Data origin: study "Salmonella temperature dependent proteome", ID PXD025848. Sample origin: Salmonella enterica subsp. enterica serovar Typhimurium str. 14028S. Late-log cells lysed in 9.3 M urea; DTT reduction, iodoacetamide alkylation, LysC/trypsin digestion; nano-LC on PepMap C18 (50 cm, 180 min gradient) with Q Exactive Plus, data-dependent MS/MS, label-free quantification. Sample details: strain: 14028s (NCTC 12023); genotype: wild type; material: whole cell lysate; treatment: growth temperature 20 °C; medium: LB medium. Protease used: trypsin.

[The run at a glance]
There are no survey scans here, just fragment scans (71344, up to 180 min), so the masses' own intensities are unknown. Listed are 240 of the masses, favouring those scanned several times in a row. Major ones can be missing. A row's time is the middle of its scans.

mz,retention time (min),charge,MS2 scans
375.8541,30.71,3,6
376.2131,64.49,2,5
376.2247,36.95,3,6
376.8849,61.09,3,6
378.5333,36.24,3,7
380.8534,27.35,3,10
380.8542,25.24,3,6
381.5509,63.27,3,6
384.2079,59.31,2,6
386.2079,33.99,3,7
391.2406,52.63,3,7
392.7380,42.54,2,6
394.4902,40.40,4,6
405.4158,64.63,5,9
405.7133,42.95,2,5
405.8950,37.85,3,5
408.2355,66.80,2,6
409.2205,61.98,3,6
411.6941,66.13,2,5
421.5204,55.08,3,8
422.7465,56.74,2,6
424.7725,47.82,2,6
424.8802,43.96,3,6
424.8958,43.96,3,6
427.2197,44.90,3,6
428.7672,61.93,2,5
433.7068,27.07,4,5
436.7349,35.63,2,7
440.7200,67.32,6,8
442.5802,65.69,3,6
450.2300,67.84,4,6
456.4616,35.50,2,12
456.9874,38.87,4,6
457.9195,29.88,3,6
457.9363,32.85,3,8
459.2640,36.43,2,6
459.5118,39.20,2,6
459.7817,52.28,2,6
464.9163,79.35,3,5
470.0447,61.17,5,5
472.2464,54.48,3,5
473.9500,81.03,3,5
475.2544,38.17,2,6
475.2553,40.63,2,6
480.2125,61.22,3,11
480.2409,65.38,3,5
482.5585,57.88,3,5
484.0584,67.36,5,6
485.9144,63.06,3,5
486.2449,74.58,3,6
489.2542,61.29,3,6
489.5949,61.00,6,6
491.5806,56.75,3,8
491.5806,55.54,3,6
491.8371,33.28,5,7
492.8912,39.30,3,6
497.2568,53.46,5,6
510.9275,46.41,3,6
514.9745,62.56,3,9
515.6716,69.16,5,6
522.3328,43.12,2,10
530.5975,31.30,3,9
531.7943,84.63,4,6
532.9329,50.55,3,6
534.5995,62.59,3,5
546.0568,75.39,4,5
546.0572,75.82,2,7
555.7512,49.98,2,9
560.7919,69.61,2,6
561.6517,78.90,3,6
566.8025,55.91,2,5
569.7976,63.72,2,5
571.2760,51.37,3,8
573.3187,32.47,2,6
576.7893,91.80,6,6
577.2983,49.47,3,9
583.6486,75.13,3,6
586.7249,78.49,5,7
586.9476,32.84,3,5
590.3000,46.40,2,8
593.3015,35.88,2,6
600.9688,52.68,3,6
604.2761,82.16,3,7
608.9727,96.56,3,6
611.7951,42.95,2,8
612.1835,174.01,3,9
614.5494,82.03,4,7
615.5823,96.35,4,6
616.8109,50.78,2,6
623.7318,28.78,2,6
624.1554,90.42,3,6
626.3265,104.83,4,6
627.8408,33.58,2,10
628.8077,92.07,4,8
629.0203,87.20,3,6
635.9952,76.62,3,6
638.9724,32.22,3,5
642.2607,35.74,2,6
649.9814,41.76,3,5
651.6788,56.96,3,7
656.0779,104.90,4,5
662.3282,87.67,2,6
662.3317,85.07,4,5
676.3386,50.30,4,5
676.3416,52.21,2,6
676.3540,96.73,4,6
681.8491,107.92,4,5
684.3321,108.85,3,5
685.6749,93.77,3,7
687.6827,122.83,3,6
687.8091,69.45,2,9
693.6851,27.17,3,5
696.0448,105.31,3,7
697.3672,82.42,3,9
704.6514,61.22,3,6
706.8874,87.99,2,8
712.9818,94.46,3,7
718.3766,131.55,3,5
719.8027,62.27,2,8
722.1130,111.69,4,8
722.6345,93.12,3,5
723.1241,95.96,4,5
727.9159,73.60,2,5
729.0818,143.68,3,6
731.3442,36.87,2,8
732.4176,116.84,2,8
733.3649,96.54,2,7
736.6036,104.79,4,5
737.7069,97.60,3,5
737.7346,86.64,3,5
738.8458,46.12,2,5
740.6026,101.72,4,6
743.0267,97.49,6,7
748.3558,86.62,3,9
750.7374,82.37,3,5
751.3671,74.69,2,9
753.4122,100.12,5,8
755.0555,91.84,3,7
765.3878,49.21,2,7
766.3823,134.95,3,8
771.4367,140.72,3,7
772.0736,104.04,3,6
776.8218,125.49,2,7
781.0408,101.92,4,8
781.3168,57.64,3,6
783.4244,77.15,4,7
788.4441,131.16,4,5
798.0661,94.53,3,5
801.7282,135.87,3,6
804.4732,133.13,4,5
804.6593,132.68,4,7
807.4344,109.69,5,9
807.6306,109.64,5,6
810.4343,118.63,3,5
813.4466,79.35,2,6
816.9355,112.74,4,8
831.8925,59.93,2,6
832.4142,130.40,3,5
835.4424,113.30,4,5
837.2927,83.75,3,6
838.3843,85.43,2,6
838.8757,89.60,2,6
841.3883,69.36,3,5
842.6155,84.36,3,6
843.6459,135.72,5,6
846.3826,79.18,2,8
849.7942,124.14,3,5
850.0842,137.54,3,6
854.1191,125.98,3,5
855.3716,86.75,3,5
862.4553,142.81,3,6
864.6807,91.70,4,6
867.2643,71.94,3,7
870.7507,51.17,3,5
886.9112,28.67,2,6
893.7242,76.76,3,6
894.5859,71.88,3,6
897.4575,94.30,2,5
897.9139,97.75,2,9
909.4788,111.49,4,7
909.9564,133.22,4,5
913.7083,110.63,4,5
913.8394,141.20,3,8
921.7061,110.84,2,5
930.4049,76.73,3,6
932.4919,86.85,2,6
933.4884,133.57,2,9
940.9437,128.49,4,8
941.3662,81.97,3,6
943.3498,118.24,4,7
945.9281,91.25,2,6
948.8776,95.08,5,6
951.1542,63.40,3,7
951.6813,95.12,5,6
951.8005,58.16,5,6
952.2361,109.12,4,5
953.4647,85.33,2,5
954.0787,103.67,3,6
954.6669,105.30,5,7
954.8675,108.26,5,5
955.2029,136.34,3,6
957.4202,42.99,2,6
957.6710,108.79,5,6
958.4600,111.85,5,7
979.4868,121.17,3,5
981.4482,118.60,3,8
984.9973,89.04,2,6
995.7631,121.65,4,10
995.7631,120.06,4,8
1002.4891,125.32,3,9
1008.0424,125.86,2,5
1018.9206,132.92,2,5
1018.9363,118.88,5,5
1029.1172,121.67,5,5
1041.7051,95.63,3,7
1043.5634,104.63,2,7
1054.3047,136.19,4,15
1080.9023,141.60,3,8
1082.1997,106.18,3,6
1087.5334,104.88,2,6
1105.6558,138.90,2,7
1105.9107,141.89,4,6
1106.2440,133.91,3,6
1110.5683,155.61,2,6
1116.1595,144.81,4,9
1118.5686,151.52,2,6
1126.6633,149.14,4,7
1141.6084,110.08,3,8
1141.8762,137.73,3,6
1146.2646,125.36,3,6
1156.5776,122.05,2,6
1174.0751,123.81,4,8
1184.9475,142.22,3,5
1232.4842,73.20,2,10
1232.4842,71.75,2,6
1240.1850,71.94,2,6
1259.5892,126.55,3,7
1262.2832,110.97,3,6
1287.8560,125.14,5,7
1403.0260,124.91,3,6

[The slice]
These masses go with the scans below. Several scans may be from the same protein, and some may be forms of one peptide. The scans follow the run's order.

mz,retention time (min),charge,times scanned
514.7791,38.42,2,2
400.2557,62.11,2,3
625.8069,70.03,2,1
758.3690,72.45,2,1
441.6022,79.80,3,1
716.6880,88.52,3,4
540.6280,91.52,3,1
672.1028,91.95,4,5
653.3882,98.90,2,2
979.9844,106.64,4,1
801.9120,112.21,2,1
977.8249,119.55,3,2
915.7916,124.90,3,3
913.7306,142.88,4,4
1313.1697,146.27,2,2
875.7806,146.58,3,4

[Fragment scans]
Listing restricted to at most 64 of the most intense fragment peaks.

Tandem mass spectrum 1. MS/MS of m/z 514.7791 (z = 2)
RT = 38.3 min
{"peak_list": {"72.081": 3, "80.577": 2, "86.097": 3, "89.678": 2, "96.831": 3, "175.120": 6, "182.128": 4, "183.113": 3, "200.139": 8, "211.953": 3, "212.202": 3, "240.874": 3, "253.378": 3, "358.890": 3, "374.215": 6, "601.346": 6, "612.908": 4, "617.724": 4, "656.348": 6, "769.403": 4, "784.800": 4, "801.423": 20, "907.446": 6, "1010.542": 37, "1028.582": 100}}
Peak labels: 801.423 = y7; 200.139 = a2; 374.215 = y3; 175.120 = y1; 601.346 = y5; 86.097 = immonium L/I; 72.081 = immonium V
Shortlist:
- QVAENLAQR - almost certain
Protein: 3-deoxy-manno-octulosonate cytidylyltransferase (kdsB, Q8ZQC0)

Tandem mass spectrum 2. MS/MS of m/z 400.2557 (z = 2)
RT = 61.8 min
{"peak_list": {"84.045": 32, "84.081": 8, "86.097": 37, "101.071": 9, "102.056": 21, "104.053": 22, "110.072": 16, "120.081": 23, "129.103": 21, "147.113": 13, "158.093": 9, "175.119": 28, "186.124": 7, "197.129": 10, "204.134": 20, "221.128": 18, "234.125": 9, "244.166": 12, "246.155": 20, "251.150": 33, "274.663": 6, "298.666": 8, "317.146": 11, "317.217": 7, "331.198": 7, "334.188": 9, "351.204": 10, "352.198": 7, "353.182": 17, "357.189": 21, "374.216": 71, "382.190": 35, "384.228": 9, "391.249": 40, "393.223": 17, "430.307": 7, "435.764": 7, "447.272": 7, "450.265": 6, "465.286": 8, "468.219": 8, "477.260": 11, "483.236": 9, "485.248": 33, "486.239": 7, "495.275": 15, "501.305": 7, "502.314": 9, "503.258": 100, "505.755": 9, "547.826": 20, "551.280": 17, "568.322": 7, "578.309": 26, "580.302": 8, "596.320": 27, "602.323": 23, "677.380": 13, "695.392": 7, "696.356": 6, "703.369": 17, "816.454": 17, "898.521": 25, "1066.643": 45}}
Peak labels: no assignments
Shortlist: none found
A peptide near this m/z would explain some peaks: MLHLTVEQAR [z=3] - 175.119 = y1; 246.155 = y2; 374.216 = y3; 382.190 = b3; 495.275 = b4; 503.258 = y4; 596.320 = b5; 602.323 = y5; 695.392 = b6; 703.369 = y6; 816.454 = y7

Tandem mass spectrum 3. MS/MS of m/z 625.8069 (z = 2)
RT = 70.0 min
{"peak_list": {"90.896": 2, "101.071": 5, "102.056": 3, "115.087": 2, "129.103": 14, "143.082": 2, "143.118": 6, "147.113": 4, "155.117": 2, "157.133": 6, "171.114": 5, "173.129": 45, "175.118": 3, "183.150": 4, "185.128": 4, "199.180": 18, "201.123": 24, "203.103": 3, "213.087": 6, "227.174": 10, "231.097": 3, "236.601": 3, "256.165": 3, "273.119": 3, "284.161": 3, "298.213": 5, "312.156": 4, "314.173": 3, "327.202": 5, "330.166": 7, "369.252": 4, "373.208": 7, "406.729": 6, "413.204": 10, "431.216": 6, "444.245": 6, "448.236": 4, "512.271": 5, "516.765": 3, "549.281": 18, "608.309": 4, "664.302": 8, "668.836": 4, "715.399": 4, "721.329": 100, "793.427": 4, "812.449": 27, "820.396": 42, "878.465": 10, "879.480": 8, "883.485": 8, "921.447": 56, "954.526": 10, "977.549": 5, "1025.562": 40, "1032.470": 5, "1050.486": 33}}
Peak labels: 721.329 = y6; 921.447 = y8; 173.129 = a2; 820.396 = y7; 1050.486 = y9; 201.123 = b2; 549.281 = y4; 413.204 = b4-H2O; 664.302 = y5; 330.166 = b3; 213.087 = internal-ET-H2O; 431.216 = b4; 1032.470 = y9-H2O; 512.271 = b5-H2O; 312.156 = b3-H2O; 448.236 = y3; 175.118 = y1; 231.097 = internal-ET; 102.056 = immonium E; 203.103 = internal-ET-CO
Shortlist:
- SLETVGDTC[Carbamidomethyl]LR - almost certain
Protein: 3-deoxy-manno-octulosonate cytidylyltransferase (kdsB, Q8ZQC0)
Looks chimeric with: LIAAAPTAVAPEK [z=2] - 147.113 = y1; 227.174 = b2; 298.213 = b3; 369.252 = b4; 373.208 = y3; 444.245 = y4; 715.399 = y7; 812.449 = y8; 883.485 = y9; 954.526 = y10; 1025.562 = y11

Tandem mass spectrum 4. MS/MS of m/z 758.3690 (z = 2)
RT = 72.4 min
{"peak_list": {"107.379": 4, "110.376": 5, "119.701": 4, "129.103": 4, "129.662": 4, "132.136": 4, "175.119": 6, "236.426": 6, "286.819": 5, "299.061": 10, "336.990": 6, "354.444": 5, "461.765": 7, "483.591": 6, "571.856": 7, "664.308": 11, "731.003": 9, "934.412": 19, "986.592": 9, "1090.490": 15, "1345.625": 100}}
Peak labels: 1345.625 = y13; 934.412 = y8; 1090.490 = y10; 664.308 = y13-H2O(2+); 175.119 = y1
Shortlist:
- AVPGTGVDTADDLER - highly likely
Protein: 3-deoxy-manno-octulosonate cytidylyltransferase (kdsB, Q8ZQC0)

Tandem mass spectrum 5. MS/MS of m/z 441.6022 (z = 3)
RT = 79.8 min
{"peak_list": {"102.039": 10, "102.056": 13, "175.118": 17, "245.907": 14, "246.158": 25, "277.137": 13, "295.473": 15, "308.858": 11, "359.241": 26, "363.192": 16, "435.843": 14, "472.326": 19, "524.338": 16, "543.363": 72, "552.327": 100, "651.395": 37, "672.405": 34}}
Peak labels: 552.327 = b5; 543.363 = y5; 651.395 = b6; 672.405 = y6; 359.241 = y3; 246.158 = y2; 472.326 = y4; 175.118 = y1; 102.056 = immonium E
Shortlist:
- QRPVAVEALLAR - almost certain
Protein: Putative N-acetylmannosamine-6-phosphate 2-epimerase 2 (nanE2, Q8ZLQ7)

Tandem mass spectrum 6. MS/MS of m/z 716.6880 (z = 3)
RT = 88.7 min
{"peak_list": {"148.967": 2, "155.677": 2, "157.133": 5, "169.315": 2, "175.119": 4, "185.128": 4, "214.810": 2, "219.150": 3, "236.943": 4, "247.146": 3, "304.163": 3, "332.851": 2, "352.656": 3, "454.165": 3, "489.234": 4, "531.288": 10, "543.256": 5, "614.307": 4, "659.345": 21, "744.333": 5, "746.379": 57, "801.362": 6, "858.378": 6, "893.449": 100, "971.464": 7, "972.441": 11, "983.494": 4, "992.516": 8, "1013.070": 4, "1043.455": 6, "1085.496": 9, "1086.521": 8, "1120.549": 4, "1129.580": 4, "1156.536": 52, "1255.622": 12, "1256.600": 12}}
Peak labels: 893.449 = y7; 746.379 = y6; 1156.536 = b12; 659.345 = y5; 1255.622 = b13; 531.288 = y4; 1085.496 = b11; 992.516 = y8; 971.464 = b9; 858.378 = b8; 801.362 = b7; 157.133 = a2; 543.256 = b11(2+); 175.119 = y1; 185.128 = b2; 304.163 = y2; 219.150 = internal-VF-CO; 454.165 = internal-NDSH; 247.146 = internal-VF
Shortlist:
- LANDSHYGLGGAVFSQNIER - almost certain
Protein: NAD-dependent aldehyde dehydrogenase (STM14_5430, A0A0F6BB58)

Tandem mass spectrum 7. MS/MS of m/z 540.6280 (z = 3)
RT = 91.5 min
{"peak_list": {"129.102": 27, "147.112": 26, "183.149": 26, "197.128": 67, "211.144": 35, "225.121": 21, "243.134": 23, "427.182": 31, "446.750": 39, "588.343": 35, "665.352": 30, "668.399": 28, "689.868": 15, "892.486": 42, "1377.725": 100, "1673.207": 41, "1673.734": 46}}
Peak labels: 1377.725 = y12; 892.486 = y7; 446.750 = y7(2+); 588.343 = y10(2+); 427.182 = b4-H2O; 129.102 = y1-H2O; 147.112 = y1; 243.134 = b2; 225.121 = b2-H2O
Shortlist:
- ELSDLGIKEFVNQK - highly likely
Protein: NAD-dependent aldehyde dehydrogenase (STM14_5430, A0A0F6BB58)

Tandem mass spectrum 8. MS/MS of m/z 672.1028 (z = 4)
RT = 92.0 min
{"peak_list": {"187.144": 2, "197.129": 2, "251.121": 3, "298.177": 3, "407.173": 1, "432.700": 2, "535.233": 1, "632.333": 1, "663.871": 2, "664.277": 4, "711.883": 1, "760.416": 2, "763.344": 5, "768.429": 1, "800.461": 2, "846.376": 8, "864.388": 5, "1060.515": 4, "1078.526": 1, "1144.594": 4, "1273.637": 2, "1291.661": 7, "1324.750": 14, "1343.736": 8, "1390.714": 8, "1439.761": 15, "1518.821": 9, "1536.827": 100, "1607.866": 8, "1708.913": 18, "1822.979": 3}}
Peak labels: no assignments
Shortlist: not identified

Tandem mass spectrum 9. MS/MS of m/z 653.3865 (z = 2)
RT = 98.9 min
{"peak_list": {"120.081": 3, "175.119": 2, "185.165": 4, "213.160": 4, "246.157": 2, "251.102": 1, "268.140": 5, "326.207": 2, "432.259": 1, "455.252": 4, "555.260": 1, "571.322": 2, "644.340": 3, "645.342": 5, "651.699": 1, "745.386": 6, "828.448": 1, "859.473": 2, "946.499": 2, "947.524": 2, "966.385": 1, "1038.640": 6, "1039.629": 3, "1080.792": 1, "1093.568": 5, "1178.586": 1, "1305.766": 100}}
Peak labels: 1305.766 = precursor; 1038.640 = y10; 268.140 = b2; 175.119 = y1; 947.524 = b9; 246.157 = y2
Shortlist:
- [Gln->pyro-Glu]-QRPVAVEALLAR - highly likely
Protein: Putative N-acetylmannosamine-6-phosphate 2-epimerase 2 (nanE2, Q8ZLQ7)

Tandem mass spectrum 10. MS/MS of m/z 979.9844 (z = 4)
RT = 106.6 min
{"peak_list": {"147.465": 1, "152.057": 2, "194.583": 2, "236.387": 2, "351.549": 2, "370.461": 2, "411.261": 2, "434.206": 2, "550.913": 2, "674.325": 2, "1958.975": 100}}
Peak labels: 1958.975 = precursor(2+)
Shortlist:
- M[Oxidation]MTHSTWQVGLSVTLTGGAM[Oxidation]FIGLMVGGVLADRYER - less likely
- M[Oxidation]MTHSTWQVGLSVTLTGGAMFIGLM[Oxidation]VGGVLADRYER - less likely
- MMTHSTWQVGLSVTLTGGAM[Oxidation]FIGLM[Oxidation]VGGVLADRYER - less likely
- M[Oxidation]M[Oxidation]THSTWQVGLSVTLTGGAMFIGLMVGGVLADRYER - less likely
Protein: Enterobactin exporter EntS (entS, Q8ZR35), if the peptide is right

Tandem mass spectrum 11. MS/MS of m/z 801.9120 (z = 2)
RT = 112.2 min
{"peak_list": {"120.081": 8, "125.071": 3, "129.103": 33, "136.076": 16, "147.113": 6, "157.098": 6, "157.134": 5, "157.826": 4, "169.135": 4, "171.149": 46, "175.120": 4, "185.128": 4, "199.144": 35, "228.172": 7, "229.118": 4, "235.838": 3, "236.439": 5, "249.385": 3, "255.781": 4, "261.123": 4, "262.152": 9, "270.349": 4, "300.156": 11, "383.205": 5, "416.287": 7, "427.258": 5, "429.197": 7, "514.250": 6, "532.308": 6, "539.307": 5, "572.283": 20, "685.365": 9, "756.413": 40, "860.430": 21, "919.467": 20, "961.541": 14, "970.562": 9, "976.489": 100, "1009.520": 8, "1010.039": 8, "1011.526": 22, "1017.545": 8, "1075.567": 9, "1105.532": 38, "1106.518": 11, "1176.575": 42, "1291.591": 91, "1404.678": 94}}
Peak labels: 976.489 = y8; 1404.678 = y12; 1291.591 = y11; 171.149 = a2; 1176.575 = y10; 756.413 = y6; 1105.532 = y9; 199.144 = b2; 919.467 = y7; 572.283 = y4; 136.076 = immonium Y; 300.156 = internal-LDA; 685.365 = y5; 262.152 = y2; 120.081 = immonium F; 429.197 = internal-LDAE; 427.258 = b4; 157.134 = internal-AL-CO; 185.128 = internal-AL; 229.118 = internal-LD; 175.120 = y1
Shortlist:
- VVLDAEGYALYFSR - almost certain
Protein: 3-deoxy-manno-octulosonate cytidylyltransferase (kdsB, Q8ZQC0)

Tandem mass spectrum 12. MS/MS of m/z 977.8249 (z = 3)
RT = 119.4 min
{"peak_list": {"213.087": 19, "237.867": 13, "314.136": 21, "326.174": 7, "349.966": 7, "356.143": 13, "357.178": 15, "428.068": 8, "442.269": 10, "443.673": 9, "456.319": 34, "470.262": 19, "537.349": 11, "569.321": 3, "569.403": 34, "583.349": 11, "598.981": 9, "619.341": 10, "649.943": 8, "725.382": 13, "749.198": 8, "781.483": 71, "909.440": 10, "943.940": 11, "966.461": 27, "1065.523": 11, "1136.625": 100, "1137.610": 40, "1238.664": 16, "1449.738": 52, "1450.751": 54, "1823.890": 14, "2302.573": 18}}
Peak labels: 1136.625 = y10; 781.483 = y7; 1450.751 = y13 13C; 1449.738 = y13; 569.403 = y5; 456.319 = y4; 314.136 = internal-TPD; 470.262 = b5; 213.087 = internal-PD; 357.178 = b4; 725.382 = y13(2+); 356.143 = internal-PEE; 583.349 = b6; 619.341 = y11(2+); 442.269 = a5; 326.174 = internal-PDL
Shortlist:
- LGADIIGTTMSGYTTPDTPEEPDLPLVK - highly likely
Protein: Putative N-acetylmannosamine-6-phosphate 2-epimerase 2 (nanE2, Q8ZLQ7)

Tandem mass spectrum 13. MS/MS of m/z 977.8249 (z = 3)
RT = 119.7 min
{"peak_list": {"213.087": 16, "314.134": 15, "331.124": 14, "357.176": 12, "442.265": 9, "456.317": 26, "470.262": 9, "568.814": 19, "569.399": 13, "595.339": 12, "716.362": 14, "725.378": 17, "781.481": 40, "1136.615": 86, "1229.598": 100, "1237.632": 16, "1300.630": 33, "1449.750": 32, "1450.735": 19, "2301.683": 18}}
Same precursor as scan 12 and at about the same time. Recurring here: scan 12's b4, b5, y4, y5, y7, y10, y13 and y13(2+).
Peak labels: 1136.615 = y10; 781.481 = y7; 1449.750 = y13; 456.317 = y4; 568.814 = y10(2+); 725.378 = y13(2+); 213.087 = internal-PD; 314.134 = internal-TPD; 716.362 = y13-H2O(2+); 569.399 = y5; 357.176 = b4; 470.262 = b5; 442.265 = a5
Shortlist:
- LGADIIGTTMSGYTTPDTPEEPDLPLVK - highly likely
Protein: Putative N-acetylmannosamine-6-phosphate 2-epimerase 2 (nanE2, Q8ZLQ7)

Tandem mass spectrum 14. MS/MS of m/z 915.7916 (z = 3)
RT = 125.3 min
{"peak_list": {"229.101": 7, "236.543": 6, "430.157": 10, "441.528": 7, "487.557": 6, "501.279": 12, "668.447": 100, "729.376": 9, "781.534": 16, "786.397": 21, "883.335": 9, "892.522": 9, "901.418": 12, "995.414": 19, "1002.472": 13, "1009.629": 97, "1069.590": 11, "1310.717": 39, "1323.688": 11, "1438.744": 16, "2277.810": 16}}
Peak labels: 668.447 = y6; 1009.629 = y9; 1310.717 = y12; 995.414 = b9; 781.534 = y7; 430.157 = internal-QGDE; 229.101 = internal-PM
Shortlist:
- C[Carbamidomethyl]GFSDDTVIVNVQGDEPMIPAVIIR - highly likely
Protein: 3-deoxy-manno-octulosonate cytidylyltransferase (kdsB, Q8ZQC0)
Looks chimeric with: NMITGAAQM[Oxidation]DGAILVVAATDGPMPQTR [z=3] - 501.279 = y4; 729.376 = y6; 786.397 = y7; 901.418 = y8; 1002.472 = y9

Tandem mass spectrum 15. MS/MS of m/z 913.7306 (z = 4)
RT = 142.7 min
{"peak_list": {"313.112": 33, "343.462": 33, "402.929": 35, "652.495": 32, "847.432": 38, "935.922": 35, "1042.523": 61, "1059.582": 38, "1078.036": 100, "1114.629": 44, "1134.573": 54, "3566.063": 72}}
Peak labels: 1078.036 = b19(2+); 1042.523 = b18(2+); 1134.573 = b20(2+); 1114.629 = y12
Shortlist:
- RDLDESPVRITPFLDDVDALAQAGAAIIAVDGTAR - about even
Protein: Putative N-acetylmannosamine-6-phosphate 2-epimerase 2 (nanE2, Q8ZLQ7), if the peptide is right

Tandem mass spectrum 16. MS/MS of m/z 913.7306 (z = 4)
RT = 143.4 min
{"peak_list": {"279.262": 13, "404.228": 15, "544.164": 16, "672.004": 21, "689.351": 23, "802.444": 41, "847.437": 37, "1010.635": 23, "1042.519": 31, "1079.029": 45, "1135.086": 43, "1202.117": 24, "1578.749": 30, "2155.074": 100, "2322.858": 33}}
Peak labels: 2155.074 = b19; 802.444 = y8; 1042.519 = b18(2+); 689.351 = y7; 404.228 = y4
Shortlist:
- RDLDESPVRITPFLDDVDALAQAGAAIIAVDGTAR - about even
Protein: Putative N-acetylmannosamine-6-phosphate 2-epimerase 2 (nanE2, Q8ZLQ7), if the peptide is right

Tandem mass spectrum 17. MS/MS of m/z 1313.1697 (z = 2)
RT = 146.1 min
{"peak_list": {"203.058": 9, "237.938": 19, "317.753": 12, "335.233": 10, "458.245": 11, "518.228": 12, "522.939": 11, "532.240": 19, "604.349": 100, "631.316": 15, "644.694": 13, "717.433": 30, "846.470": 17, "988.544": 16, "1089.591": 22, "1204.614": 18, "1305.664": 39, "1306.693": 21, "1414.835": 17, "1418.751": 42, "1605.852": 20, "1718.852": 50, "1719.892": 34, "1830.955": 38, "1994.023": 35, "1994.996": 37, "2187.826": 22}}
Peak labels: 604.349 = y6; 1718.852 = y16; 1418.751 = y14; 1305.664 = y13; 1994.996 = y18; 717.433 = y7; 1089.591 = y11; 532.240 = b5; 1204.614 = y12; 846.470 = y8; 988.544 = y10; 631.316 = b6
Shortlist:
- IETGMVYINWLTDTAAELPFGGVK - highly likely
Protein: NAD-dependent aldehyde dehydrogenase (STM14_5430, A0A0F6BB58)

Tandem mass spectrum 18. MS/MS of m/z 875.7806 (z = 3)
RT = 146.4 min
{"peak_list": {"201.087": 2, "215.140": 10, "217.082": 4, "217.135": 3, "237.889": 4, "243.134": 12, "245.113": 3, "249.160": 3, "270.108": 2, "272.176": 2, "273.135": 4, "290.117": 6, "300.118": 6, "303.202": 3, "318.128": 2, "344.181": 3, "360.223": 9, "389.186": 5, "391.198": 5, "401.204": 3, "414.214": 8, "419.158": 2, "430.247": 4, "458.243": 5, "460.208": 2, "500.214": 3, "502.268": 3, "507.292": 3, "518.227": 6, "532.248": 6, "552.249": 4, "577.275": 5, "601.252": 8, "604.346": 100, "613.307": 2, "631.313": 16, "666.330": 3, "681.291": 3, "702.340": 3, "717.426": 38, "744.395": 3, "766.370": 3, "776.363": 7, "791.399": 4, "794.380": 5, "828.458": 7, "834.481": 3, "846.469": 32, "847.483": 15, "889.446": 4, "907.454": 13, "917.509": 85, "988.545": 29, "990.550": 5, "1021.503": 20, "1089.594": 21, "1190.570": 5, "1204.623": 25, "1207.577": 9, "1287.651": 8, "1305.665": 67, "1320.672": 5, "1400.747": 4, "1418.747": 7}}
Same neutral mass as scan 17, at another charge and at about the same time. Shared peaks include that scan's y6, y7, y8, y10, y11, y12, y13 and y14.
Peak labels: 604.346 = y6; 917.509 = y9; 1305.665 = y13; 717.426 = y7; 846.469 = y8; 988.545 = y10; 1204.623 = y12; 1089.594 = y11; 1021.503 = b9; 631.313 = b6; 907.454 = b8; 243.134 = b2; 215.140 = a2; 1207.577 = b10; 360.223 = y4; 414.214 = internal-INW; 1287.651 = y13-H2O; 828.458 = y8-H2O; 1418.747 = y14; 776.363 = b7-H2O; 300.118 = internal-TDT-H2O; 290.117 = internal-TGM; 532.248 = b5; 458.243 = internal-PFGGV; 794.380 = b7; 389.186 = internal-TGMV; 1190.570 = b10-NH3; 577.275 = internal-YINW; 1320.672 = b11; 391.198 = internal-YIN; 1400.747 = y14-H2O; 217.082 = internal-TD; 889.446 = b8-H2O; 344.181 = b3; 507.292 = y5; 401.204 = b4; 303.202 = y3; 613.307 = b6-H2O; 201.087 = internal-AE; 318.128 = internal-TDT; 419.158 = internal-ETGM
Shortlist:
- IETGMVYINWLTDTAAELPFGGVK - almost certain
Protein: NAD-dependent aldehyde dehydrogenase (STM14_5430, A0A0F6BB58)

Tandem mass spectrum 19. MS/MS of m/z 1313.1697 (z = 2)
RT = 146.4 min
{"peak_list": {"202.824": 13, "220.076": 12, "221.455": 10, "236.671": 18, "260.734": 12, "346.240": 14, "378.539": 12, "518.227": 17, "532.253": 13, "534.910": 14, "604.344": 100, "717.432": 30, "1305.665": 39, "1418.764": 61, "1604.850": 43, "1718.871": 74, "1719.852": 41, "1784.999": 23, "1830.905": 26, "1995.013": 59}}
The same precursor as scan 17 and at about the same time. The peaks in common include that scan's b5, y6, y7, y13, y14, y16 and y18.
Peak labels: 604.344 = y6; 1718.871 = y16; 1418.764 = y14; 1995.013 = y18; 1604.850 = y15; 1305.665 = y13; 717.432 = y7; 532.253 = b5
Shortlist:
- IETGMVYINWLTDTAAELPFGGVK - highly likely
Protein: NAD-dependent aldehyde dehydrogenase (STM14_5430, A0A0F6BB58)

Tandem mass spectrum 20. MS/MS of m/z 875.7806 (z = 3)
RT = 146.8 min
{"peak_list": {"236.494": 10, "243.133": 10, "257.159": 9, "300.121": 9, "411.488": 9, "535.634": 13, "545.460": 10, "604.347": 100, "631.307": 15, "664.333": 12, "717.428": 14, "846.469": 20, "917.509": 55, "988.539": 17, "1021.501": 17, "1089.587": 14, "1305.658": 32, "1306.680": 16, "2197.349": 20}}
Same precursor as scan 18 and at about the same time. Recurring here: scan 18's b9, y6, y7, y8, y9, y10, y11 and y13.
Peak labels: 604.347 = y6; 917.509 = y9; 1305.658 = y13; 846.469 = y8; 988.539 = y10; 1021.501 = b9; 631.307 = b6; 717.428 = y7; 1089.587 = y11; 243.133 = b2
Shortlist:
- IETGMVYINWLTDTAAELPFGGVK - highly likely
Protein: NAD-dependent aldehyde dehydrogenase (STM14_5430, A0A0F6BB58)

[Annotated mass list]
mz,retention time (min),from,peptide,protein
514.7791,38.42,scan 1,QVAENLAQR,kdsB
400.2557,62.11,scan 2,unlabelled,-
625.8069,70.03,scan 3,SLETVGDTC[Carbamidomethyl]LR,kdsB
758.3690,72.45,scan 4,AVPGTGVDTADDLER,kdsB
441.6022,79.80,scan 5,QRPVAVEALLAR,nanE2
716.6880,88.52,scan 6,LANDSHYGLGGAVFSQNIER,NAD-dependent aldehyde dehydrogenase (A0A0F6BB58)
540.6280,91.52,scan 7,ELSDLGIKEFVNQK,NAD-dependent aldehyde dehydrogenase (A0A0F6BB58)
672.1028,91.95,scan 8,unlabelled,-
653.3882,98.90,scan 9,[Gln->pyro-Glu]-QRPVAVEALLAR,nanE2
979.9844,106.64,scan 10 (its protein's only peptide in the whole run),M[Oxidation]MTHSTWQVGLSVTLTGGAM[Oxidation]FIGLMVGGVLADRYER (only a guess),"entS, if the peptide is right (rests on one peptide)"
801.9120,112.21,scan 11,VVLDAEGYALYFSR,kdsB
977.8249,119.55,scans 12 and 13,LGADIIGTTMSGYTTPDTPEEPDLPLVK,nanE2
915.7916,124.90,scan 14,C[Carbamidomethyl]GFSDDTVIVNVQGDEPMIPAVIIR,kdsB
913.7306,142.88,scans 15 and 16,RDLDESPVRITPFLDDVDALAQAGAAIIAVDGTAR (uncertain),"nanE2, if the peptide is right"
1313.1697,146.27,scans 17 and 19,IETGMVYINWLTDTAAELPFGGVK,NAD-dependent aldehyde dehydrogenase (A0A0F6BB58)
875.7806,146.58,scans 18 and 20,IETGMVYINWLTDTAAELPFGGVK,NAD-dependent aldehyde dehydrogenase (A0A0F6BB58)

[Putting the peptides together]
- Scans 1, 3, 4, 11 and 14: 5 peptides of 3-deoxy-manno-octulosonate cytidylyltransferase (kdsB, Q8ZQC0). These scans cover residues 86-119, 144-157, 170-180 and 228-242 of its 248 residues.
- Scans 5, 9, 12 and 13: 2 peptides of Putative N-acetylmannosamine-6-phosphate 2-epimerase 2 (nanE2, Q8ZLQ7). These scans cover residues 110-121 and 145-172 of its 229 residues. Scans 15 and 16 may belong here too.
- Scans 6, 7, 17, 18, 19 and 20: 3 peptides of NAD-dependent aldehyde dehydrogenase (STM14_5430, A0A0F6BB58). These scans cover residues 380-399, 407-430 and 437-450 of its 456 residues.